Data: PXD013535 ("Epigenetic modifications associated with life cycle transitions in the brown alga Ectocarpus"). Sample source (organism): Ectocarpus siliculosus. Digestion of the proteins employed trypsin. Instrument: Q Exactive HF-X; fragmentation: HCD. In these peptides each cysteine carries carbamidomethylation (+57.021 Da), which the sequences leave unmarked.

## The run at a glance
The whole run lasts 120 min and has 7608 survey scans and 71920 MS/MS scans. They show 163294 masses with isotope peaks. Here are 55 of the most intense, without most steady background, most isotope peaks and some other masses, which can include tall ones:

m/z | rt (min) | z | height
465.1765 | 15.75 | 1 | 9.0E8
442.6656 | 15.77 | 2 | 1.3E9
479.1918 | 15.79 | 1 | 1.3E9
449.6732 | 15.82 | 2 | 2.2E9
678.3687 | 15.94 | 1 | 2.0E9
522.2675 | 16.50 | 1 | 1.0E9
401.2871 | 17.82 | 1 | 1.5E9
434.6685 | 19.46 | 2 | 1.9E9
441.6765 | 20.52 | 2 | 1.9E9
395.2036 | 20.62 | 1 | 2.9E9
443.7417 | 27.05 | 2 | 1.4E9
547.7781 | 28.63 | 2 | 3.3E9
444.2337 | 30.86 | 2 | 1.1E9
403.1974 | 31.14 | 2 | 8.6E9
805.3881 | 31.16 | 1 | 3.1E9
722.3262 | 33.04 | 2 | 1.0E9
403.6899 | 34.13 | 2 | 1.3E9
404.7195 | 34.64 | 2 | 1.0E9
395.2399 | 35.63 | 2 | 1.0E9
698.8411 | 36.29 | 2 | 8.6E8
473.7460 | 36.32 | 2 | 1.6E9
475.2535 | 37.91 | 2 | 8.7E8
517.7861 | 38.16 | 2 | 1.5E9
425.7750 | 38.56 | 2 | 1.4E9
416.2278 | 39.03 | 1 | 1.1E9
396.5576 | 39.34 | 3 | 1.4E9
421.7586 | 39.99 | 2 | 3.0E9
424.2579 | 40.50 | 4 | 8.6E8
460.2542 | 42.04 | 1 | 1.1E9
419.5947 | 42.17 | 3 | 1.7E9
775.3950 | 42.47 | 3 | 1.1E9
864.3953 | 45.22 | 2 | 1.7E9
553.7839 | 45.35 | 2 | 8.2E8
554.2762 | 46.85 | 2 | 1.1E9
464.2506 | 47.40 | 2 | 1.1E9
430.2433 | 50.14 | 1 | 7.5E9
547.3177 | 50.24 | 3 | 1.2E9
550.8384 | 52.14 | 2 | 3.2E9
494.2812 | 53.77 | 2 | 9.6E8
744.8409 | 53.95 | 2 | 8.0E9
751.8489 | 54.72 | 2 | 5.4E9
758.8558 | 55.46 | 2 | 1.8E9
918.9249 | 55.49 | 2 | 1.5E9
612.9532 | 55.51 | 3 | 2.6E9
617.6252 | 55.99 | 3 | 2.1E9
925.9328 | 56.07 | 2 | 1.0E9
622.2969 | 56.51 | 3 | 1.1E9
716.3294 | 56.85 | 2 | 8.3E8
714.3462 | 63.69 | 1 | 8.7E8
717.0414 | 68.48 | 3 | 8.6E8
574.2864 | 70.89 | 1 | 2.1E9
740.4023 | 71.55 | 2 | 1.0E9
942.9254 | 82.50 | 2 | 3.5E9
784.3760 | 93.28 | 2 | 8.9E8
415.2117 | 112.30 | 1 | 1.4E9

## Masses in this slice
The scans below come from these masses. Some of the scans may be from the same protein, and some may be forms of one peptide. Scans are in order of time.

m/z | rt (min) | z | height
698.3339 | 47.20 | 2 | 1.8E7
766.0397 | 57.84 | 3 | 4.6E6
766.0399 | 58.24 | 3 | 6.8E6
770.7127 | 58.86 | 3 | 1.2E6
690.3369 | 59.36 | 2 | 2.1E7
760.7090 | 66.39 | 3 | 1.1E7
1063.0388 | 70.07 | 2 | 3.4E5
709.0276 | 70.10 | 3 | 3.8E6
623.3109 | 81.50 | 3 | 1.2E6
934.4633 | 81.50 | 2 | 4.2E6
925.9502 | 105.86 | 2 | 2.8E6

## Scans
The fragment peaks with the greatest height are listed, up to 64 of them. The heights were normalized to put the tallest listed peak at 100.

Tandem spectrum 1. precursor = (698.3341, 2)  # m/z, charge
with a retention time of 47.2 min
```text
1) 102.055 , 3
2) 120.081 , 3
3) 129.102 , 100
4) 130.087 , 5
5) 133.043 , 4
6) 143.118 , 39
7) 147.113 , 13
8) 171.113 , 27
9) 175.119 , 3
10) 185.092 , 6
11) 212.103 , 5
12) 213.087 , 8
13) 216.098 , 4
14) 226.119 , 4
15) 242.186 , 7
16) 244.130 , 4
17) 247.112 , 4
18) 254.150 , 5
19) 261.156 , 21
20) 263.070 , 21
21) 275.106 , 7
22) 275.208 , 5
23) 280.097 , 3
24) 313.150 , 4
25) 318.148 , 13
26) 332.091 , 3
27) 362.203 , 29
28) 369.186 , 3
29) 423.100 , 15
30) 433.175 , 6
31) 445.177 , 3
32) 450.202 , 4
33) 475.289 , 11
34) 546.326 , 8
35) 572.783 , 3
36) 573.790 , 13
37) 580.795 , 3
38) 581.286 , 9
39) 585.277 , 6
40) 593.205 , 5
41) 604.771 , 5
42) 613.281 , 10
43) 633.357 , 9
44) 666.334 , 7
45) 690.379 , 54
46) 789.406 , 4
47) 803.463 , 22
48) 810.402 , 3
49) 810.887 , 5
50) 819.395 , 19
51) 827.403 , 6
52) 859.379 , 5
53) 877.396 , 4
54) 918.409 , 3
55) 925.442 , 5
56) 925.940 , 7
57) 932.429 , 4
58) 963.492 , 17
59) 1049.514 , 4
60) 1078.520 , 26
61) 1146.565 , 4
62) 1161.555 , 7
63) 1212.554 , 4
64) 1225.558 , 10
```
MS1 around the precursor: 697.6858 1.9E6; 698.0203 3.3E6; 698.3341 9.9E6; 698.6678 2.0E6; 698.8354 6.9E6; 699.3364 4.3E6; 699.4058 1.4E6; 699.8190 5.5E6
Possible peptides:
#1 AVM[Oxidation]DCLGSALTNK	99%
From: Serine hydroxymethyltransferase (SHMT2, D8LFD6)
Labelled peaks:
```text
1) 102.055 , 3 (?)
2) 120.081 , 3 (?)
3) 129.102 , 100 (y1-H2O)
4) 130.087 , 5 (y1-NH3)
5) 133.043 , 4 (immonium C(cam))
6) 143.118 , 39 (a2)
7) 147.113 , 13 (y1)
8) 171.113 , 27 (b2)
9) 175.119 , 3 (?)
10) 185.092 , 6 (?)
11) 212.103 , 5 (?)
12) 213.087 , 8 (?)
13) 216.098 , 4 (TN internal)
14) 226.119 , 4 (?)
15) 242.186 , 7 (?)
16) 244.130 , 4 (y2-NH3)
17) 247.112 , 4 (VM[Oxidation] internal)
18) 254.150 , 5 (b3-CH4SO)
19) 261.156 , 21 (y2)
20) 263.070 , 21 (M[Oxidation]D internal)
21) 275.106 , 7 (?)
22) 275.208 , 5 (?)
23) 280.097 , 3 (?)
24) 313.150 , 4 (?)
25) 318.148 , 13 (b3)
26) 332.091 , 3 (?)
27) 362.203 , 29 (y3)
28) 369.186 , 3 (?)
29) 423.100 , 15 (M[Oxidation]DC internal)
30) 433.175 , 6 (b4)
31) 445.177 , 3 (?)
32) 450.202 , 4 (?)
33) 475.289 , 11 (y4)
34) 546.326 , 8 (y5)
35) 572.783 , 3 (?)
36) 573.790 , 13 (?)
37) 580.795 , 3 (?)
38) 581.286 , 9 (y11-CH4SO²⁺)
39) 585.277 , 6 (?)
40) 593.205 , 5 (b5)
41) 604.771 , 5 (y11-NH3²⁺)
42) 613.281 , 10 (y11²⁺)
43) 633.357 , 9 (y6)
44) 666.334 , 7 (precursor-CH4SO²⁺)
45) 690.379 , 54 (y7)
46) 789.406 , 4 (?)
47) 803.463 , 22 (y8)
48) 810.402 , 3 (?)
49) 810.887 , 5 (?)
50) 819.395 , 19 (?)
51) 827.403 , 6 (?)
52) 859.379 , 5 (?)
53) 877.396 , 4 (?)
54) 918.409 , 3 (?)
55) 925.442 , 5 (?)
56) 925.940 , 7 (?)
57) 932.429 , 4 (?)
58) 963.492 , 17 (y9)
59) 1049.514 , 4 (?)
60) 1078.520 , 26 (y10)
61) 1146.565 , 4 (?)
62) 1161.555 , 7 (y11-CH4SO)
63) 1212.554 , 4 (?)
64) 1225.558 , 10 (y11)
```

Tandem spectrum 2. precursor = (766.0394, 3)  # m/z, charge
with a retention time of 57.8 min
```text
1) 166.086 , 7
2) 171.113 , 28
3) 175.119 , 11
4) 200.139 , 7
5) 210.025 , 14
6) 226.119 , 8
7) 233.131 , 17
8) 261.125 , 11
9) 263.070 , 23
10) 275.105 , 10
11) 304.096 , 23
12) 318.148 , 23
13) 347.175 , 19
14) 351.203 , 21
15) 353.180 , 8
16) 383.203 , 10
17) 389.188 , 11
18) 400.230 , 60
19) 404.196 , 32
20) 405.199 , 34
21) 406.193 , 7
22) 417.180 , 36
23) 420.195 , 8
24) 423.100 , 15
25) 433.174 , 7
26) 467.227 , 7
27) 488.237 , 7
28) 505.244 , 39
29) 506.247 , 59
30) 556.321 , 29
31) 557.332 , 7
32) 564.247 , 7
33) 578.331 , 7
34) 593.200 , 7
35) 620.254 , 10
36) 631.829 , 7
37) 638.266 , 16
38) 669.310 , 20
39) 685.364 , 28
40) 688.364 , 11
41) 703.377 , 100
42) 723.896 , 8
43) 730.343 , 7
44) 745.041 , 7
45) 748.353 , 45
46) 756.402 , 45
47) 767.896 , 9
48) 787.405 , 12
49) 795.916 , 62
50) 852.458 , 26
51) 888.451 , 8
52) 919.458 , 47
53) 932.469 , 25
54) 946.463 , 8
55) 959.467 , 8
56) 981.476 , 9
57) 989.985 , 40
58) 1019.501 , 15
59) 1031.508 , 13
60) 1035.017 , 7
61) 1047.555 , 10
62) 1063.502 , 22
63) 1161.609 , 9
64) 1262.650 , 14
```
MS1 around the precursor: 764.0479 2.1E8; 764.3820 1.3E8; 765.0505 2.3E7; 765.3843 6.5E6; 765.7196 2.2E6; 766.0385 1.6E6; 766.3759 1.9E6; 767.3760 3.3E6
Against scan 1, this peptide measures about 900.44 Da heavier. The peaks in common include scan 1's b2, b3, b4 and b5. Shifted by that mass, divided by the ion's charge: that scan's y1 to 1047.56 (y10 here), y2 to 1161.61 (y11 here), y3 to 1262.65 (y12 here), y11²⁺ to 1063.50 (y20²⁺ here).
Possible peptides:
#1 AVM[Oxidation]DCLGSALTNKYAEGVPGAR	99%
From: Serine hydroxymethyltransferase (SHMT2, D8LFD6)
Labelled peaks:
```text
1) 166.086 , 7 (?)
2) 171.113 , 28 (b2)
3) 175.119 , 11 (y1)
4) 200.139 , 7 (?)
5) 210.025 , 14 (?)
6) 226.119 , 8 (PGA internal)
7) 233.131 , 17 (?)
8) 261.125 , 11 (?)
9) 263.070 , 23 (M[Oxidation]D internal)
10) 275.105 , 10 (?)
11) 304.096 , 23 (?)
12) 318.148 , 23 (b3)
13) 347.175 , 19 (?)
14) 351.203 , 21 (?)
15) 353.180 , 8 (?)
16) 383.203 , 10 (y4-NH3)
17) 389.188 , 11 (?)
18) 400.230 , 60 (y4)
19) 404.196 , 32 (?)
20) 405.199 , 34 (?)
21) 406.193 , 7 (?)
22) 417.180 , 36 (?)
23) 420.195 , 8 (?)
24) 423.100 , 15 (M[Oxidation]DC internal)
25) 433.174 , 7 (b4)
26) 467.227 , 7 (?)
27) 488.237 , 7 (?)
28) 505.244 , 39 (?)
29) 506.247 , 59 (?)
30) 556.321 , 29 (y6)
31) 557.332 , 7 (?)
32) 564.247 , 7 (?)
33) 578.331 , 7 (?)
34) 593.200 , 7 (b5)
35) 620.254 , 10 (?)
36) 631.829 , 7 (y12²⁺)
37) 638.266 , 16 (?)
38) 669.310 , 20 (?)
39) 685.364 , 28 (y7)
40) 688.364 , 11 (y13²⁺)
41) 703.377 , 100 (?)
42) 723.896 , 8 (y14²⁺)
43) 730.343 , 7 (?)
44) 745.041 , 7 (?)
45) 748.353 , 45 (?)
46) 756.402 , 45 (y8)
47) 767.896 , 9 (?)
48) 787.405 , 12 (y16-NH3²⁺)
49) 795.916 , 62 (y16²⁺)
50) 852.458 , 26 (y17²⁺)
51) 888.451 , 8 (?)
52) 919.458 , 47 (y9)
53) 932.469 , 25 (y18²⁺)
54) 946.463 , 8 (?)
55) 959.467 , 8 (?)
56) 981.476 , 9 (y19-NH3²⁺)
57) 989.985 , 40 (y19²⁺)
58) 1019.501 , 15 (?)
59) 1031.508 , 13 (y20-CH4SO²⁺)
60) 1035.017 , 7 (?)
61) 1047.555 , 10 (y10)
62) 1063.502 , 22 (y20²⁺)
63) 1161.609 , 9 (y11)
64) 1262.650 , 14 (y12)
```

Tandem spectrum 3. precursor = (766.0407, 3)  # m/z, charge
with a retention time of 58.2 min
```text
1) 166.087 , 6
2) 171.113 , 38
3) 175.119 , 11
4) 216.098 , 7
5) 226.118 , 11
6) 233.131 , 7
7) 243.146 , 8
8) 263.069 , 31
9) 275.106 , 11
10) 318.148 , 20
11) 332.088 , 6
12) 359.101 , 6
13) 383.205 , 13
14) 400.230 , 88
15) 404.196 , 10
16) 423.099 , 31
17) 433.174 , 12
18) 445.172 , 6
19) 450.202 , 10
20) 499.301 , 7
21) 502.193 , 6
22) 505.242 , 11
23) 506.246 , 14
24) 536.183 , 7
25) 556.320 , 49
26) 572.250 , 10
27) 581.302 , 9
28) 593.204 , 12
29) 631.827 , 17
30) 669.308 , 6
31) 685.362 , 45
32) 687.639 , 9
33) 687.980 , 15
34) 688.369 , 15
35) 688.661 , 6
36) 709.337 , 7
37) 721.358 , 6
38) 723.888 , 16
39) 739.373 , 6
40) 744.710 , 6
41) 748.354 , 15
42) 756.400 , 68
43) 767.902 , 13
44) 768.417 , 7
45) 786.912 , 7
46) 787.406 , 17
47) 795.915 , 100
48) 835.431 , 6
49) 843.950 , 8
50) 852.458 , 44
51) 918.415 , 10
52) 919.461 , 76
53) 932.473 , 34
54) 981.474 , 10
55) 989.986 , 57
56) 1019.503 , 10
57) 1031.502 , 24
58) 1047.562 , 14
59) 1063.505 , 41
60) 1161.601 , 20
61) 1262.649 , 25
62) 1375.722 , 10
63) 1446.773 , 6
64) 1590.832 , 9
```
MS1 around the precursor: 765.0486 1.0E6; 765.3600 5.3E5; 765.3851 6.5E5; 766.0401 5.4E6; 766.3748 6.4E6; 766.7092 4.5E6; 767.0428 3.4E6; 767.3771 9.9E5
The same precursor as scan 2 and at about the same time. The peaks in common include that scan's y12²⁺, y13²⁺, y14²⁺, y16²⁺, y17²⁺, y18²⁺, y19²⁺ and y20²⁺.
Possible peptides:
#1 AVM[Oxidation]DCLGSALTNKYAEGVPGAR	99%
From: Serine hydroxymethyltransferase (SHMT2, D8LFD6)
Labelled peaks:
```text
1) 166.087 , 6 (?)
2) 171.113 , 38 (b2)
3) 175.119 , 11 (y1)
4) 216.098 , 7 (TN internal)
5) 226.118 , 11 (PGA internal)
6) 233.131 , 7 (?)
7) 243.146 , 8 (NK internal)
8) 263.069 , 31 (M[Oxidation]D internal)
9) 275.106 , 11 (?)
10) 318.148 , 20 (b3)
11) 332.088 , 6 (?)
12) 359.101 , 6 (?)
13) 383.205 , 13 (y4-NH3)
14) 400.230 , 88 (y4)
15) 404.196 , 10 (?)
16) 423.099 , 31 (M[Oxidation]DC internal)
17) 433.174 , 12 (b4)
18) 445.172 , 6 (?)
19) 450.202 , 10 (?)
20) 499.301 , 7 (y5)
21) 502.193 , 6 (?)
22) 505.242 , 11 (?)
23) 506.246 , 14 (?)
24) 536.183 , 7 (M[Oxidation]DCL internal)
25) 556.320 , 49 (y6)
26) 572.250 , 10 (?)
27) 581.302 , 9 (y11²⁺)
28) 593.204 , 12 (b5)
29) 631.827 , 17 (y12²⁺)
30) 669.308 , 6 (?)
31) 685.362 , 45 (y7)
32) 687.639 , 9 (?)
33) 687.980 , 15 (?)
34) 688.369 , 15 (y13²⁺)
35) 688.661 , 6 (?)
36) 709.337 , 7 (y20³⁺)
37) 721.358 , 6 (?)
38) 723.888 , 16 (y14²⁺)
39) 739.373 , 6 (y8-NH3)
40) 744.710 , 6 (precursor-CH4SO³⁺)
41) 748.354 , 15 (?)
42) 756.400 , 68 (y8)
43) 767.902 , 13 (?)
44) 768.417 , 7 (?)
45) 786.912 , 7 (y16-H2O²⁺)
46) 787.406 , 17 (y16-NH3²⁺)
47) 795.915 , 100 (y16²⁺)
48) 835.431 , 6 (?)
49) 843.950 , 8 (y17-NH3²⁺)
50) 852.458 , 44 (y17²⁺)
51) 918.415 , 10 (?)
52) 919.461 , 76 (y9)
53) 932.473 , 34 (y18²⁺)
54) 981.474 , 10 (y19-NH3²⁺)
55) 989.986 , 57 (y19²⁺)
56) 1019.503 , 10 (?)
57) 1031.502 , 24 (y20-CH4SO²⁺)
58) 1047.562 , 14 (y10)
59) 1063.505 , 41 (y20²⁺)
60) 1161.601 , 20 (y11)
61) 1262.649 , 25 (y12)
62) 1375.722 , 10 (y13)
63) 1446.773 , 6 (y14)
64) 1590.832 , 9 (y16)
```

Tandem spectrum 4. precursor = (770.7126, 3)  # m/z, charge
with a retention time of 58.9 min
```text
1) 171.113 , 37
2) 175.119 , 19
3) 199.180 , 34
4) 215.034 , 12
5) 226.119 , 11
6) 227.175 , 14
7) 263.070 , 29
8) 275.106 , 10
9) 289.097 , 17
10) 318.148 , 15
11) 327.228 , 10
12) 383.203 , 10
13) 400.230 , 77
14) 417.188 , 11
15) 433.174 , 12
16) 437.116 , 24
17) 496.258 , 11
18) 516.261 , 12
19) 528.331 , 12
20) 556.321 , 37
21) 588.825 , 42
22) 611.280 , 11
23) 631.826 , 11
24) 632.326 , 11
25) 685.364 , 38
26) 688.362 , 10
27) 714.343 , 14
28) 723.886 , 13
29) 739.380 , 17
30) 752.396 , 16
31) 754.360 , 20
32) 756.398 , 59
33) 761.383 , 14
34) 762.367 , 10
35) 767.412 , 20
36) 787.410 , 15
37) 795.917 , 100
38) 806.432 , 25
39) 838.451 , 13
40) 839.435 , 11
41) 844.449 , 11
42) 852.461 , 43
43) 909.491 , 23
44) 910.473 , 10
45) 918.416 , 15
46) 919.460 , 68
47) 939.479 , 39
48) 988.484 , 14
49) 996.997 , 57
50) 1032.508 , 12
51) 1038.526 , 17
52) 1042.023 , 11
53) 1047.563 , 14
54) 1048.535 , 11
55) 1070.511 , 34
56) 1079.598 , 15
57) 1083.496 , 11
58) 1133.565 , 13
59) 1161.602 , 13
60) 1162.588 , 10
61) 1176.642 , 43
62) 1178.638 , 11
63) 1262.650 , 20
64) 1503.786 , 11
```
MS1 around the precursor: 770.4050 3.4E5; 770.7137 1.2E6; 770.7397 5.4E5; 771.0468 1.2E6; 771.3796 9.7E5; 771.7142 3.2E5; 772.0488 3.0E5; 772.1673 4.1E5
Relative to scan 3, this peptide measures about 14.02 Da heavier. The peaks in common include scan 3's y9, y10, y11, y12, y12²⁺, y14²⁺, y16²⁺ and y17²⁺. Moved by the same mass, divided by the ion's charge: scan 3's y19²⁺ to 997.00, y20²⁺ to 1070.51.
Possible peptides:
#1 AVM[Oxidation]D[Methyl]CLGSALTNKYAEGVPGAR	99%
From: Serine hydroxymethyltransferase (SHMT2, D8LFD6)
Labelled peaks:
```text
1) 171.113 , 37 (b2)
2) 175.119 , 19 (y1)
3) 199.180 , 34 (?)
4) 215.034 , 12 (?)
5) 226.119 , 11 (PGA internal)
6) 227.175 , 14 (?)
7) 263.070 , 29 (?)
8) 275.106 , 10 (?)
9) 289.097 , 17 (?)
10) 318.148 , 15 (b3)
11) 327.228 , 10 (?)
12) 383.203 , 10 (y4-NH3)
13) 400.230 , 77 (y4)
14) 417.188 , 11 (?)
15) 433.174 , 12 (?)
16) 437.116 , 24 (M[Oxidation]D[Methyl]C internal)
17) 496.258 , 11 (?)
18) 516.261 , 12 (?)
19) 528.331 , 12 (?)
20) 556.321 , 37 (y6)
21) 588.825 , 42 (?)
22) 611.280 , 11 (?)
23) 631.826 , 11 (y12²⁺)
24) 632.326 , 11 (y12²⁺ isotope)
25) 685.364 , 38 (y7)
26) 688.362 , 10 (?)
27) 714.343 , 14 (?)
28) 723.886 , 13 (y14²⁺)
29) 739.380 , 17 (y8-NH3)
30) 752.396 , 16 (?)
31) 754.360 , 20 (?)
32) 756.398 , 59 (y8)
33) 761.383 , 14 (?)
34) 762.367 , 10 (?)
35) 767.412 , 20 (y15²⁺)
36) 787.410 , 15 (y16-NH3²⁺)
37) 795.917 , 100 (y16²⁺)
38) 806.432 , 25 (?)
39) 838.451 , 13 (?)
40) 839.435 , 11 (?)
41) 844.449 , 11 (?)
42) 852.461 , 43 (y17²⁺)
43) 909.491 , 23 (?)
44) 910.473 , 10 (?)
45) 918.416 , 15 (?)
46) 919.460 , 68 (y9)
47) 939.479 , 39 (?)
48) 988.484 , 14 (y19-NH3²⁺)
49) 996.997 , 57 (y19²⁺)
50) 1032.508 , 12 (?)
51) 1038.526 , 17 (?)
52) 1042.023 , 11 (?)
53) 1047.563 , 14 (y10)
54) 1048.535 , 11 (?)
55) 1070.511 , 34 (y20²⁺)
56) 1079.598 , 15 (?)
57) 1083.496 , 11 (?)
58) 1133.565 , 13 (?)
59) 1161.602 , 13 (y11)
60) 1162.588 , 10 (?)
61) 1176.642 , 43 (?)
62) 1178.638 , 11 (?)
63) 1262.650 , 20 (y12)
64) 1503.786 , 11 (?)
```

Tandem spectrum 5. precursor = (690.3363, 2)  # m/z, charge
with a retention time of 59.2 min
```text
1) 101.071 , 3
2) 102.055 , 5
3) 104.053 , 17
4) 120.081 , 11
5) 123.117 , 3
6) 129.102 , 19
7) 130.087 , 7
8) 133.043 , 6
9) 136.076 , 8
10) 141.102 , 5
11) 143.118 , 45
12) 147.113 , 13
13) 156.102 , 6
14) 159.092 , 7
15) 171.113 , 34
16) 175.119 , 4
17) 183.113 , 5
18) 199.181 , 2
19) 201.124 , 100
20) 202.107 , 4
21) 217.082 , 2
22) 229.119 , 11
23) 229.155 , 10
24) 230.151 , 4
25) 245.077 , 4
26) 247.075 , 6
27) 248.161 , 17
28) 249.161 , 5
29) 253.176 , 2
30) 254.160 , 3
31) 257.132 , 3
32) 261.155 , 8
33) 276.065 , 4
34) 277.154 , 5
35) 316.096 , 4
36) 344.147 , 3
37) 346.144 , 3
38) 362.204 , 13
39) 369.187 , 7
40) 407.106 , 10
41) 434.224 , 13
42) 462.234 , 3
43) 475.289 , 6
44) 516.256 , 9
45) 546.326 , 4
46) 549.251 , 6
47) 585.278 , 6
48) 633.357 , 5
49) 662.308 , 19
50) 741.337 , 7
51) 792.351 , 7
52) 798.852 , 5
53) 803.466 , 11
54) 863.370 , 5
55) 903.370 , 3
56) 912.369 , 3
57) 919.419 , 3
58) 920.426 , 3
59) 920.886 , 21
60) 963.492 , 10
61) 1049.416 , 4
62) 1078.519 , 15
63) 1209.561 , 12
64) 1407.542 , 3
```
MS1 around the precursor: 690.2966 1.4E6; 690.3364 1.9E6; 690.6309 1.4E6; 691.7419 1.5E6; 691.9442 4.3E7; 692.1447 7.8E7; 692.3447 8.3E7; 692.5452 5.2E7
Against scan 1, this peptide measures about 16.00 Da lighter. The peaks in common include scan 1's y2, y3, y4, y5, y6, y8, y9 and y10. Moved by the same mass: that scan's y11 to 1209.56.
Possible peptides:
#1 AVMDCLGSALTNK	99%
From: Serine hydroxymethyltransferase (SHMT2, D8LFD6)
Labelled peaks:
```text
1) 101.071 , 3 (?)
2) 102.055 , 5 (?)
3) 104.053 , 17 (immonium M)
4) 120.081 , 11 (?)
5) 123.117 , 3 (?)
6) 129.102 , 19 (y1-H2O)
7) 130.087 , 7 (y1-NH3)
8) 133.043 , 6 (immonium C(cam))
9) 136.076 , 8 (?)
10) 141.102 , 5 (?)
11) 143.118 , 45 (a2)
12) 147.113 , 13 (y1)
13) 156.102 , 6 (?)
14) 159.092 , 7 (?)
15) 171.113 , 34 (b2)
16) 175.119 , 4 (?)
17) 183.113 , 5 (?)
18) 199.181 , 2 (?)
19) 201.124 , 100 (?)
20) 202.107 , 4 (?)
21) 217.082 , 2 (?)
22) 229.119 , 11 (?)
23) 229.155 , 10 (?)
24) 230.151 , 4 (?)
25) 245.077 , 4 (?)
26) 247.075 , 6 (?)
27) 248.161 , 17 (?)
28) 249.161 , 5 (?)
29) 253.176 , 2 (?)
30) 254.160 , 3 (?)
31) 257.132 , 3 (?)
32) 261.155 , 8 (y2)
33) 276.065 , 4 (?)
34) 277.154 , 5 (?)
35) 316.096 , 4 (?)
36) 344.147 , 3 (?)
37) 346.144 , 3 (VMD internal)
38) 362.204 , 13 (y3)
39) 369.187 , 7 (?)
40) 407.106 , 10 (MDC internal)
41) 434.224 , 13 (?)
42) 462.234 , 3 (?)
43) 475.289 , 6 (y4)
44) 516.256 , 9 (?)
45) 546.326 , 4 (y5)
46) 549.251 , 6 (?)
47) 585.278 , 6 (?)
48) 633.357 , 5 (y6)
49) 662.308 , 19 (?)
50) 741.337 , 7 (?)
51) 792.351 , 7 (?)
52) 798.852 , 5 (?)
53) 803.466 , 11 (y8)
54) 863.370 , 5 (?)
55) 903.370 , 3 (?)
56) 912.369 , 3 (?)
57) 919.419 , 3 (?)
58) 920.426 , 3 (?)
59) 920.886 , 21 (?)
60) 963.492 , 10 (y9)
61) 1049.416 , 4 (?)
62) 1078.519 , 15 (y10)
63) 1209.561 , 12 (y11)
64) 1407.542 , 3 (?)
```
Looks chimeric with: DIDEDEREFQGWDGETK [z=3] - b2 229.12, y2 248.16, b3 344.15, y4 434.22, y5 549.25, y7 792.35

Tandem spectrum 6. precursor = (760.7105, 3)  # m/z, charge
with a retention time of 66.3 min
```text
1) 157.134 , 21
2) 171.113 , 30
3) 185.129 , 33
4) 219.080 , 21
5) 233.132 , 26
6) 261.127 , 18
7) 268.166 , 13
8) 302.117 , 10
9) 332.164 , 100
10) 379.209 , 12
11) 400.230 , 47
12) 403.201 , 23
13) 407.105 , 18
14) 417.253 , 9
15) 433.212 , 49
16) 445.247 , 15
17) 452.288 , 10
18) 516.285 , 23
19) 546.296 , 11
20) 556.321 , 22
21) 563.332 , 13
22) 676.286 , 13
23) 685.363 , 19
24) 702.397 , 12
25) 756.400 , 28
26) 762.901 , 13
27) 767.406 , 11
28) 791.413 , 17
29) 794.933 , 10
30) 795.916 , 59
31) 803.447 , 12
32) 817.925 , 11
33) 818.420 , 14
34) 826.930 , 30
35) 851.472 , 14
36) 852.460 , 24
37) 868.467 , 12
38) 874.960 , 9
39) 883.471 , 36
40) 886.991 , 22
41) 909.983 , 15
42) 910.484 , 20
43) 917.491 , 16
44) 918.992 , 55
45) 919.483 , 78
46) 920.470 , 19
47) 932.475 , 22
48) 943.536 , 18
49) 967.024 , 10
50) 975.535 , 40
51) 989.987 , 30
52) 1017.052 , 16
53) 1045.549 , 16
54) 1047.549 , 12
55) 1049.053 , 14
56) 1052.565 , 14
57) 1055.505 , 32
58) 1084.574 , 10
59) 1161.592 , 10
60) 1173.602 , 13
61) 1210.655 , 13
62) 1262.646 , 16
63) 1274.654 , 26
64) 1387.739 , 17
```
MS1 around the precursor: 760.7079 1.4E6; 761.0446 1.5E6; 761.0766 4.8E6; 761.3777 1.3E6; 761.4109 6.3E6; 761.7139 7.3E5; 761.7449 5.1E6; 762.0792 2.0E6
Compared with scan 2, this peptide measures about 15.99 Da lighter. Recurring here: scan 2's y8, y10, y11, y12, y16²⁺, y17²⁺, y18²⁺ and y19²⁺. Shifted by that mass, divided by the ion's charge: scan 2's y20²⁺ to 1055.51.
Possible peptides:
#1 AVMDCLGSALTNKYAEGVPGAR	99%
From: Serine hydroxymethyltransferase (SHMT2, D8LFD6)
Labelled peaks:
```text
1) 157.134 , 21 (?)
2) 171.113 , 30 (b2)
3) 185.129 , 33 (?)
4) 219.080 , 21 (?)
5) 233.132 , 26 (?)
6) 261.127 , 18 (?)
7) 268.166 , 13 (?)
8) 302.117 , 10 (?)
9) 332.164 , 100 (?)
10) 379.209 , 12 (?)
11) 400.230 , 47 (y4)
12) 403.201 , 23 (?)
13) 407.105 , 18 (MDC internal)
14) 417.253 , 9 (?)
15) 433.212 , 49 (?)
16) 445.247 , 15 (?)
17) 452.288 , 10 (?)
18) 516.285 , 23 (?)
19) 546.296 , 11 (?)
20) 556.321 , 22 (y6)
21) 563.332 , 13 (?)
22) 676.286 , 13 (?)
23) 685.363 , 19 (y7)
24) 702.397 , 12 (?)
25) 756.400 , 28 (y8)
26) 762.901 , 13 (?)
27) 767.406 , 11 (y15²⁺)
28) 791.413 , 17 (?)
29) 794.933 , 10 (?)
30) 795.916 , 59 (y16²⁺)
31) 803.447 , 12 (?)
32) 817.925 , 11 (?)
33) 818.420 , 14 (?)
34) 826.930 , 30 (?)
35) 851.472 , 14 (?)
36) 852.460 , 24 (y17²⁺)
37) 868.467 , 12 (?)
38) 874.960 , 9 (?)
39) 883.471 , 36 (?)
40) 886.991 , 22 (?)
41) 909.983 , 15 (?)
42) 910.484 , 20 (?)
43) 917.491 , 16 (?)
44) 918.992 , 55 (?)
45) 919.483 , 78 (?)
46) 920.470 , 19 (?)
47) 932.475 , 22 (y18²⁺)
48) 943.536 , 18 (?)
49) 967.024 , 10 (?)
50) 975.535 , 40 (?)
51) 989.987 , 30 (y19²⁺)
52) 1017.052 , 16 (?)
53) 1045.549 , 16 (?)
54) 1047.549 , 12 (y10)
55) 1049.053 , 14 (?)
56) 1052.565 , 14 (?)
57) 1055.505 , 32 (y20²⁺)
58) 1084.574 , 10 (?)
59) 1161.592 , 10 (y11)
60) 1173.602 , 13 (?)
61) 1210.655 , 13 (?)
62) 1262.646 , 16 (y12)
63) 1274.654 , 26 (?)
64) 1387.739 , 17 (?)
```

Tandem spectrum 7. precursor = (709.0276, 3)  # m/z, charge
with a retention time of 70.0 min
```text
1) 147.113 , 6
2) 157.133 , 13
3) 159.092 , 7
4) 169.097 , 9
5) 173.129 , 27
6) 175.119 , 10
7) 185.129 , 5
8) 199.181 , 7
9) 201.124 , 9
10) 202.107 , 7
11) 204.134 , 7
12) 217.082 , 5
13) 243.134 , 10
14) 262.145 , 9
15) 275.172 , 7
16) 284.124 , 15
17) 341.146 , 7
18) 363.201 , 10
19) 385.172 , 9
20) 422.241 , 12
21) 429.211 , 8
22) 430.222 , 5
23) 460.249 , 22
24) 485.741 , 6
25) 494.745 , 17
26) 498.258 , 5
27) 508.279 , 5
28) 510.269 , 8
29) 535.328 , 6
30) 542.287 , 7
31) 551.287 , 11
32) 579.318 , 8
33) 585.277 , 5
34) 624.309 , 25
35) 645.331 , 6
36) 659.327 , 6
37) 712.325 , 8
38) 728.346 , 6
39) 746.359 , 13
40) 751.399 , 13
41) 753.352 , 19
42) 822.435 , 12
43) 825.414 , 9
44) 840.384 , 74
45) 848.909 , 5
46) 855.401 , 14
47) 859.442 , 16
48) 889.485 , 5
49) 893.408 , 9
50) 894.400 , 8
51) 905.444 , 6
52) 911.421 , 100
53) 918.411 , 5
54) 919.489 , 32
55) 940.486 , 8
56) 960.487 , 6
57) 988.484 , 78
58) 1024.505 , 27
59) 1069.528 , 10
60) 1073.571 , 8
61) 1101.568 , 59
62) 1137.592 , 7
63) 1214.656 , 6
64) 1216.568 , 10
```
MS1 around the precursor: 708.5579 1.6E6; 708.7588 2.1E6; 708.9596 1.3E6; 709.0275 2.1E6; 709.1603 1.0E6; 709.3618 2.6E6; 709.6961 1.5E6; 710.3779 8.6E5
Possible peptides:
#1 TRQWSSLELIASENFTSR	99%
From: Serine hydroxymethyltransferase (SHMT2, D8LFD6)
Labelled peaks:
```text
1) 147.113 , 6 (?)
2) 157.133 , 13 (IA-CO internal)
3) 159.092 , 7 (immonium W)
4) 169.097 , 9 (?)
5) 173.129 , 27 (SL-CO internal)
6) 175.119 , 10 (y1)
7) 185.129 , 5 (IA internal)
8) 199.181 , 7 (?)
9) 201.124 , 9 (SL internal)
10) 202.107 , 7 (?)
11) 204.134 , 7 (?)
12) 217.082 , 5 (SE internal)
13) 243.134 , 10 (LE internal)
14) 262.145 , 9 (?)
15) 275.172 , 7 (?)
16) 284.124 , 15 (?)
17) 341.146 , 7 (?)
18) 363.201 , 10 (y3)
19) 385.172 , 9 (?)
20) 422.241 , 12 (?)
21) 429.211 , 8 (?)
22) 430.222 , 5 (b7²⁺)
23) 460.249 , 22 (?)
24) 485.741 , 6 (b8-H2O²⁺)
25) 494.745 , 17 (b8²⁺)
26) 498.258 , 5 (?)
27) 508.279 , 5 (?)
28) 510.269 , 8 (y4)
29) 535.328 , 6 (?)
30) 542.287 , 7 (b9-H2O²⁺)
31) 551.287 , 11 (b9²⁺)
32) 579.318 , 8 (?)
33) 585.277 , 5 (?)
34) 624.309 , 25 (y5)
35) 645.331 , 6 (?)
36) 659.327 , 6 (b5)
37) 712.325 , 8 (?)
38) 728.346 , 6 (b6-H2O)
39) 746.359 , 13 (b6)
40) 751.399 , 13 (?)
41) 753.352 , 19 (y6)
42) 822.435 , 12 (?)
43) 825.414 , 9 (?)
44) 840.384 , 74 (y7)
45) 848.909 , 5 (?)
46) 855.401 , 14 (?)
47) 859.442 , 16 (b7)
48) 889.485 , 5 (?)
49) 893.408 , 9 (y8-H2O)
50) 894.400 , 8 (y8-NH3)
51) 905.444 , 6 (?)
52) 911.421 , 100 (y8)
53) 918.411 , 5 (?)
54) 919.489 , 32 (?)
55) 940.486 , 8 (?)
56) 960.487 , 6 (a8)
57) 988.484 , 78 (b8)
58) 1024.505 , 27 (y9)
59) 1069.528 , 10 (?)
60) 1073.571 , 8 (a9)
61) 1101.568 , 59 (b9)
62) 1137.592 , 7 (y10)
63) 1214.656 , 6 (b10)
64) 1216.568 , 10 (?)
```

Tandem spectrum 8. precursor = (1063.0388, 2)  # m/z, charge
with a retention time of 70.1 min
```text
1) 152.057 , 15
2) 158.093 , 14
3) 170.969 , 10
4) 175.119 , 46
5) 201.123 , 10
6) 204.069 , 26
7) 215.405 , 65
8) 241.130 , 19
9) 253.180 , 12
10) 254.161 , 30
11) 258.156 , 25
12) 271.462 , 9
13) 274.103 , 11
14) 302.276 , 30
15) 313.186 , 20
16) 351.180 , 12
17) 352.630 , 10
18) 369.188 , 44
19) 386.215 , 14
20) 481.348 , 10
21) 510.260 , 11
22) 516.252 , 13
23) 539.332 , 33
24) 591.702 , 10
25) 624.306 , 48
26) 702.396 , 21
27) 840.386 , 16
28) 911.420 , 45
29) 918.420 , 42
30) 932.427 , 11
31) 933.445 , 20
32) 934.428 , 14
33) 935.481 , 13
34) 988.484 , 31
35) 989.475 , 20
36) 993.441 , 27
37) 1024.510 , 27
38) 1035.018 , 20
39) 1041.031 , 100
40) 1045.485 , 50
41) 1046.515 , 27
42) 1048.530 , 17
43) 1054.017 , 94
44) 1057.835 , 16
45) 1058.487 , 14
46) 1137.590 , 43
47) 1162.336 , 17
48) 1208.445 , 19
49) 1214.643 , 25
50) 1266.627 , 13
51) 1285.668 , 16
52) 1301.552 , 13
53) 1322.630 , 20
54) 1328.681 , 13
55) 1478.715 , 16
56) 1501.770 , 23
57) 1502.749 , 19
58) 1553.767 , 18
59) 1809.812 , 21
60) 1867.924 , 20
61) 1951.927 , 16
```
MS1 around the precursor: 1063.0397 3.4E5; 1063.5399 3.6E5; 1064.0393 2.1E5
Same neutral mass as scan 7, in a different charge state and at about the same time. The peaks in common include that scan's b10, y1, y4, y5, y7, y8, y9 and y10.
Possible peptides:
#1 TRQWSSLELIASENFTSR	99%
From: Serine hydroxymethyltransferase (SHMT2, D8LFD6)
Labelled peaks:
```text
1) 152.057 , 15 (?)
2) 158.093 , 14 (y1-NH3)
3) 170.969 , 10 (?)
4) 175.119 , 46 (y1)
5) 201.123 , 10 (?)
6) 204.069 , 26 (?)
7) 215.405 , 65 (?)
8) 241.130 , 19 (b2-NH3)
9) 253.180 , 12 (?)
10) 254.161 , 30 (?)
11) 258.156 , 25 (b2)
12) 271.462 , 9 (?)
13) 274.103 , 11 (?)
14) 302.276 , 30 (?)
15) 313.186 , 20 (?)
16) 351.180 , 12 (?)
17) 352.630 , 10 (?)
18) 369.188 , 44 (b3-NH3)
19) 386.215 , 14 (b3)
20) 481.348 , 10 (?)
21) 510.260 , 11 (y4)
22) 516.252 , 13 (?)
23) 539.332 , 33 (?)
24) 591.702 , 10 (?)
25) 624.306 , 48 (y5)
26) 702.396 , 21 (?)
27) 840.386 , 16 (y7)
28) 911.420 , 45 (y8)
29) 918.420 , 42 (?)
30) 932.427 , 11 (?)
31) 933.445 , 20 (?)
32) 934.428 , 14 (?)
33) 935.481 , 13 (?)
34) 988.484 , 31 (b8)
35) 989.475 , 20 (?)
36) 993.441 , 27 (?)
37) 1024.510 , 27 (y9)
38) 1035.018 , 20 (?)
39) 1041.031 , 100 (?)
40) 1045.485 , 50 (?)
41) 1046.515 , 27 (?)
42) 1048.530 , 17 (?)
43) 1054.017 , 94 (precursor-H2O²⁺)
44) 1057.835 , 16 (?)
45) 1058.487 , 14 (?)
46) 1137.590 , 43 (y10)
47) 1162.336 , 17 (?)
48) 1208.445 , 19 (?)
49) 1214.643 , 25 (b10)
50) 1266.627 , 13 (y11)
51) 1285.668 , 16 (b11)
52) 1301.552 , 13 (?)
53) 1322.630 , 20 (?)
54) 1328.681 , 13 (?)
55) 1478.715 , 16 (?)
56) 1501.770 , 23 (b13)
57) 1502.749 , 19 (?)
58) 1553.767 , 18 (y14)
59) 1809.812 , 21 (?)
60) 1867.924 , 20 (y16)
61) 1951.927 , 16 (?)
```

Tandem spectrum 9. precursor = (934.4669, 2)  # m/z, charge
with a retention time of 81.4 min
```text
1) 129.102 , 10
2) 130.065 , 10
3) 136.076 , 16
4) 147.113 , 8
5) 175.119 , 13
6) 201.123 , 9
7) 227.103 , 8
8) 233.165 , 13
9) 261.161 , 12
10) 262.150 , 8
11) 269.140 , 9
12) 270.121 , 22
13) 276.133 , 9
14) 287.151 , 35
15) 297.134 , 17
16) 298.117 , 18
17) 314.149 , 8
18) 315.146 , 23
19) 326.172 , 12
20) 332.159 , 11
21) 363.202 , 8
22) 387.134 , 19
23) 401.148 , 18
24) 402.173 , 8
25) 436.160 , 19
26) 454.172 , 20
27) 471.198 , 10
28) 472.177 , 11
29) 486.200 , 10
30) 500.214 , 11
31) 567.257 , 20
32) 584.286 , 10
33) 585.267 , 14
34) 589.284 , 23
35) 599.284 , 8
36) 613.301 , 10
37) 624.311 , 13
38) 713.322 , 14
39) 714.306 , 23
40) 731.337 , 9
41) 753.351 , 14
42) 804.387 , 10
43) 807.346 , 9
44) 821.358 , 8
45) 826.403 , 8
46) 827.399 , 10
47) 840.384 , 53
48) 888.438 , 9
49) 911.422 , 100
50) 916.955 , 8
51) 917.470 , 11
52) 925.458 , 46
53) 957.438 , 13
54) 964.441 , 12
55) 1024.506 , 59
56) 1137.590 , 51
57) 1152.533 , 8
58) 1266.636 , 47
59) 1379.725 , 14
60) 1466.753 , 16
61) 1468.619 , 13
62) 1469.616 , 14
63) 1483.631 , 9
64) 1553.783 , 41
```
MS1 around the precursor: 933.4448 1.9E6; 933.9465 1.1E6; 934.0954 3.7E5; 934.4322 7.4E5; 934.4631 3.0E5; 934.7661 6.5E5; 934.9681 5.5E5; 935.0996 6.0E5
Against scan 7, the neutral mass is about 257.14 Da lighter. Shared peaks include that scan's y1, y3, y5, y6, y7, y8, y9 and y10. Moved by the same mass: that scan's b8 to 731.34 (b6 here).
Possible peptides:
#1 QWSSLELIASENFTSR	99%
From: Serine hydroxymethyltransferase (SHMT2, D8LFD6)
Labelled peaks:
```text
1) 129.102 , 10 (?)
2) 130.065 , 10 (?)
3) 136.076 , 16 (?)
4) 147.113 , 8 (?)
5) 175.119 , 13 (y1)
6) 201.123 , 9 (SL internal)
7) 227.103 , 8 (?)
8) 233.165 , 13 (?)
9) 261.161 , 12 (?)
10) 262.150 , 8 (y2)
11) 269.140 , 9 (?)
12) 270.121 , 22 (?)
13) 276.133 , 9 (?)
14) 287.151 , 35 (a2)
15) 297.134 , 17 (b2-H2O)
16) 298.117 , 18 (b2-NH3)
17) 314.149 , 8 (?)
18) 315.146 , 23 (b2)
19) 326.172 , 12 (?)
20) 332.159 , 11 (?)
21) 363.202 , 8 (y3)
22) 387.134 , 19 (?)
23) 401.148 , 18 (?)
24) 402.173 , 8 (b3)
25) 436.160 , 19 (?)
26) 454.172 , 20 (?)
27) 471.198 , 10 (b4-H2O)
28) 472.177 , 11 (?)
29) 486.200 , 10 (?)
30) 500.214 , 11 (?)
31) 567.257 , 20 (?)
32) 584.286 , 10 (b5-H2O)
33) 585.267 , 14 (b5-NH3)
34) 589.284 , 23 (?)
35) 599.284 , 8 (?)
36) 613.301 , 10 (?)
37) 624.311 , 13 (y5)
38) 713.322 , 14 (b6-H2O)
39) 714.306 , 23 (b6-NH3)
40) 731.337 , 9 (b6)
41) 753.351 , 14 (y6)
42) 804.387 , 10 (?)
43) 807.346 , 9 (?)
44) 821.358 , 8 (?)
45) 826.403 , 8 (b7-H2O)
46) 827.399 , 10 (b7-NH3)
47) 840.384 , 53 (y7)
48) 888.438 , 9 (?)
49) 911.422 , 100 (y8)
50) 916.955 , 8 (?)
51) 917.470 , 11 (?)
52) 925.458 , 46 (precursor-H2O²⁺)
53) 957.438 , 13 (?)
54) 964.441 , 12 (?)
55) 1024.506 , 59 (y9)
56) 1137.590 , 51 (y10)
57) 1152.533 , 8 (?)
58) 1266.636 , 47 (y11)
59) 1379.725 , 14 (y12)
60) 1466.753 , 16 (y13)
61) 1468.619 , 13 (?)
62) 1469.616 , 14 (?)
63) 1483.631 , 9 (?)
64) 1553.783 , 41 (y14)
```

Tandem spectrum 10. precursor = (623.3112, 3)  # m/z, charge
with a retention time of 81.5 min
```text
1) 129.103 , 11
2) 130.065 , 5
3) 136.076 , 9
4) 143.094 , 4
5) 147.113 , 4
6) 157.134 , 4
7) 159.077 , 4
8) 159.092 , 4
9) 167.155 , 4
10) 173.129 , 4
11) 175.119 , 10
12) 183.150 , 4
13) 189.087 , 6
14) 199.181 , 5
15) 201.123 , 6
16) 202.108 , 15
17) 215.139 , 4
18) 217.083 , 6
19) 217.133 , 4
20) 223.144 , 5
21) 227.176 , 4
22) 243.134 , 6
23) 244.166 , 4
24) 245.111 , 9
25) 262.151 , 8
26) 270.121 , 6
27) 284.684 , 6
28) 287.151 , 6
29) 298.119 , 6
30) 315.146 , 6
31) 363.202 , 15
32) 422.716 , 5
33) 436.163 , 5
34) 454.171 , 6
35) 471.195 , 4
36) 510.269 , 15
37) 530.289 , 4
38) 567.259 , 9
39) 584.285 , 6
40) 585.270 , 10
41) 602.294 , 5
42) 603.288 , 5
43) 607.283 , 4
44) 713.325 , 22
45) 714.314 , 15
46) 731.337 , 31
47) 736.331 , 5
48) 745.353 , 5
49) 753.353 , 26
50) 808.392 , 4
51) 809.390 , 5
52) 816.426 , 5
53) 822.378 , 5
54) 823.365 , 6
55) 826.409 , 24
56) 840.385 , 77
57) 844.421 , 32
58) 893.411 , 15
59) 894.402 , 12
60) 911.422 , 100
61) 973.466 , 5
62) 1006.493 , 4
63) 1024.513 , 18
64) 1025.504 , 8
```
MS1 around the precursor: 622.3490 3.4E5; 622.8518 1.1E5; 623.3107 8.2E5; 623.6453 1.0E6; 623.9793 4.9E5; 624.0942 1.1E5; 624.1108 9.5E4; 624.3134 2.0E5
Same neutral mass as scan 9, in a different charge state and at about the same time. Shared peaks include scan 9's b6, y1, y2, y3, y6, y7, y8 and y9.
Possible peptides:
#1 QWSSLELIASENFTSR	99%
From: Serine hydroxymethyltransferase (SHMT2, D8LFD6)
Labelled peaks:
```text
1) 129.103 , 11 (?)
2) 130.065 , 5 (?)
3) 136.076 , 9 (?)
4) 143.094 , 4 (?)
5) 147.113 , 4 (?)
6) 157.134 , 4 (?)
7) 159.077 , 4 (AS internal)
8) 159.092 , 4 (immonium W)
9) 167.155 , 4 (?)
10) 173.129 , 4 (SL-CO internal)
11) 175.119 , 10 (y1)
12) 183.150 , 4 (?)
13) 189.087 , 6 (TS internal)
14) 199.181 , 5 (LI-CO internal)
15) 201.123 , 6 (SL internal)
16) 202.108 , 15 (?)
17) 215.139 , 4 (LE-CO internal)
18) 217.083 , 6 (SE internal)
19) 217.133 , 4 (?)
20) 223.144 , 5 (?)
21) 227.176 , 4 (LI internal)
22) 243.134 , 6 (LE internal)
23) 244.166 , 4 (?)
24) 245.111 , 9 (?)
25) 262.151 , 8 (y2)
26) 270.121 , 6 (?)
27) 284.684 , 6 (?)
28) 287.151 , 6 (a2)
29) 298.119 , 6 (b2-NH3)
30) 315.146 , 6 (b2)
31) 363.202 , 15 (y3)
32) 422.716 , 5 (?)
33) 436.163 , 5 (?)
34) 454.171 , 6 (?)
35) 471.195 , 4 (b4-H2O)
36) 510.269 , 15 (y4)
37) 530.289 , 4 (?)
38) 567.259 , 9 (?)
39) 584.285 , 6 (b5-H2O)
40) 585.270 , 10 (b5-NH3)
41) 602.294 , 5 (b5)
42) 603.288 , 5 (?)
43) 607.283 , 4 (y5-NH3)
44) 713.325 , 22 (b6-H2O)
45) 714.314 , 15 (b6-NH3)
46) 731.337 , 31 (b6)
47) 736.331 , 5 (y6-NH3)
48) 745.353 , 5 (?)
49) 753.353 , 26 (y6)
50) 808.392 , 4 (?)
51) 809.390 , 5 (?)
52) 816.426 , 5 (a7)
53) 822.378 , 5 (y7-H2O)
54) 823.365 , 6 (y7-NH3)
55) 826.409 , 24 (b7-H2O)
56) 840.385 , 77 (y7)
57) 844.421 , 32 (b7)
58) 893.411 , 15 (y8-H2O)
59) 894.402 , 12 (y8-NH3)
60) 911.422 , 100 (y8)
61) 973.466 , 5 (?)
62) 1006.493 , 4 (y9-H2O)
63) 1024.513 , 18 (y9)
64) 1025.504 , 8 (?)
```

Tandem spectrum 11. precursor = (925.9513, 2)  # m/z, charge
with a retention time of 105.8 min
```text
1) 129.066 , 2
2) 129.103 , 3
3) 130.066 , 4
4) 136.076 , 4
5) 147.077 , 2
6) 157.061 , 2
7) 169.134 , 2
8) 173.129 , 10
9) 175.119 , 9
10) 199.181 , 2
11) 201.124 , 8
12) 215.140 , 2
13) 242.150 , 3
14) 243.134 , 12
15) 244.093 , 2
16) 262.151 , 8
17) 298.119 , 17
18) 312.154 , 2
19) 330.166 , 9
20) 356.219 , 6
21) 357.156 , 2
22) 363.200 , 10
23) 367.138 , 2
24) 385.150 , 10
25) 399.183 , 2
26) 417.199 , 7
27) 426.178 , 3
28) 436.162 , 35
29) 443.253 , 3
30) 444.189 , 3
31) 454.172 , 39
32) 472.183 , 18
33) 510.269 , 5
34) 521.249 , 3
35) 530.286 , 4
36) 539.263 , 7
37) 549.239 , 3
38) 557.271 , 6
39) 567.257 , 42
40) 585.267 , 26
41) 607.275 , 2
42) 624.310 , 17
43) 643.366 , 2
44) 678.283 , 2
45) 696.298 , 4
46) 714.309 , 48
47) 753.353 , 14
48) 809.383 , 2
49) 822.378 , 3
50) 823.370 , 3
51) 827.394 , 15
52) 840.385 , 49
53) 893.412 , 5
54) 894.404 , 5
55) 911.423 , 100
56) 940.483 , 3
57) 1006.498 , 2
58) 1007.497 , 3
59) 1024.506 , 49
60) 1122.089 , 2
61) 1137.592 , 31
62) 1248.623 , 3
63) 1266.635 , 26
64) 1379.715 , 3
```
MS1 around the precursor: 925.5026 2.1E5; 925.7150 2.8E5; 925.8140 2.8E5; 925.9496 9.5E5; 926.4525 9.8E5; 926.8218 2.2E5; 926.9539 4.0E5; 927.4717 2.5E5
Relative to scan 10, this peptide measures about 17.02 Da lighter. Recurring here: scan 10's y1, y2, y3, y4, y6, y7, y8 and y9. Moved by the same mass: scan 10's b2 to 298.12, b5 to 585.27, b6 to 714.31, b7 to 827.39.
Possible peptides:
#1 [Gln->pyro-Glu]-QWSSLELIASENFTSR	99%
From: Serine hydroxymethyltransferase (SHMT2, D8LFD6)
Labelled peaks:
```text
1) 129.066 , 2 (?)
2) 129.103 , 3 (?)
3) 130.066 , 4 (?)
4) 136.076 , 4 (?)
5) 147.077 , 2 (?)
6) 157.061 , 2 (?)
7) 169.134 , 2 (?)
8) 173.129 , 10 (SL-CO internal)
9) 175.119 , 9 (y1)
10) 199.181 , 2 (?)
11) 201.124 , 8 (SL internal)
12) 215.140 , 2 (LE-CO internal)
13) 242.150 , 3 (?)
14) 243.134 , 12 (LE internal)
15) 244.093 , 2 (EN internal)
16) 262.151 , 8 (y2)
17) 298.119 , 17 (b2)
18) 312.154 , 2 (SLE-H2O internal)
19) 330.166 , 9 (SLE internal)
20) 356.219 , 6 (LEL internal)
21) 357.156 , 2 (a3)
22) 363.200 , 10 (y3)
23) 367.138 , 2 (b3-H2O)
24) 385.150 , 10 (b3)
25) 399.183 , 2 (?)
26) 417.199 , 7 (SSLE internal)
27) 426.178 , 3 (?)
28) 436.162 , 35 (?)
29) 443.253 , 3 (SLEL internal)
30) 444.189 , 3 (a4)
31) 454.172 , 39 (b4-H2O)
32) 472.183 , 18 (b4)
33) 510.269 , 5 (y4)
34) 521.249 , 3 (?)
35) 530.286 , 4 (?)
36) 539.263 , 7 (?)
37) 549.239 , 3 (?)
38) 557.271 , 6 (a5)
39) 567.257 , 42 (b5-H2O)
40) 585.267 , 26 (b5)
41) 607.275 , 2 (?)
42) 624.310 , 17 (y5)
43) 643.366 , 2 (?)
44) 678.283 , 2 (?)
45) 696.298 , 4 (b6-H2O)
46) 714.309 , 48 (b6)
47) 753.353 , 14 (y6)
48) 809.383 , 2 (b7-H2O)
49) 822.378 , 3 (y7-H2O)
50) 823.370 , 3 (?)
51) 827.394 , 15 (b7)
52) 840.385 , 49 (y7)
53) 893.412 , 5 (y8-H2O)
54) 894.404 , 5 (y8-NH3)
55) 911.423 , 100 (y8)
56) 940.483 , 3 (b8)
57) 1006.498 , 2 (y9-H2O)
58) 1007.497 , 3 (y9-H2O isotope)
59) 1024.506 , 49 (y9)
60) 1122.089 , 2 (?)
61) 1137.592 , 31 (y10)
62) 1248.623 , 3 (y11-H2O)
63) 1266.635 , 26 (y11)
64) 1379.715 , 3 (y12)
```

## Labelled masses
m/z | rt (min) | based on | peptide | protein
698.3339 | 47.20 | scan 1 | AVM[Oxidation]DCLGSALTNK | SHMT2
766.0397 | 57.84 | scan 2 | AVM[Oxidation]DCLGSALTNKYAEGVPGAR | SHMT2
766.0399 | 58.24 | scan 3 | AVM[Oxidation]DCLGSALTNKYAEGVPGAR | SHMT2
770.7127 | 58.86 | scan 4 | AVM[Oxidation]D[Methyl]CLGSALTNKYAEGVPGAR | SHMT2
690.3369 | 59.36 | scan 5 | AVMDCLGSALTNK | SHMT2
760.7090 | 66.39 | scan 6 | AVMDCLGSALTNKYAEGVPGAR | SHMT2
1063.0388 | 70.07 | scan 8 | TRQWSSLELIASENFTSR | SHMT2
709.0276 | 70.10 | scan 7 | TRQWSSLELIASENFTSR | SHMT2
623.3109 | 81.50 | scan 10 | QWSSLELIASENFTSR | SHMT2
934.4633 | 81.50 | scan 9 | QWSSLELIASENFTSR | SHMT2
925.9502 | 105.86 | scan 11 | [Gln->pyro-Glu]-QWSSLELIASENFTSR | SHMT2

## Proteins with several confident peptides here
- Scans 1, 2, 3, 4, 5, 6, 7, 8, 9, 10 and 11: 4 peptides of Serine hydroxymethyltransferase (SHMT2, D8LFD6). These scans cover residues 32-71 of its 471 residues.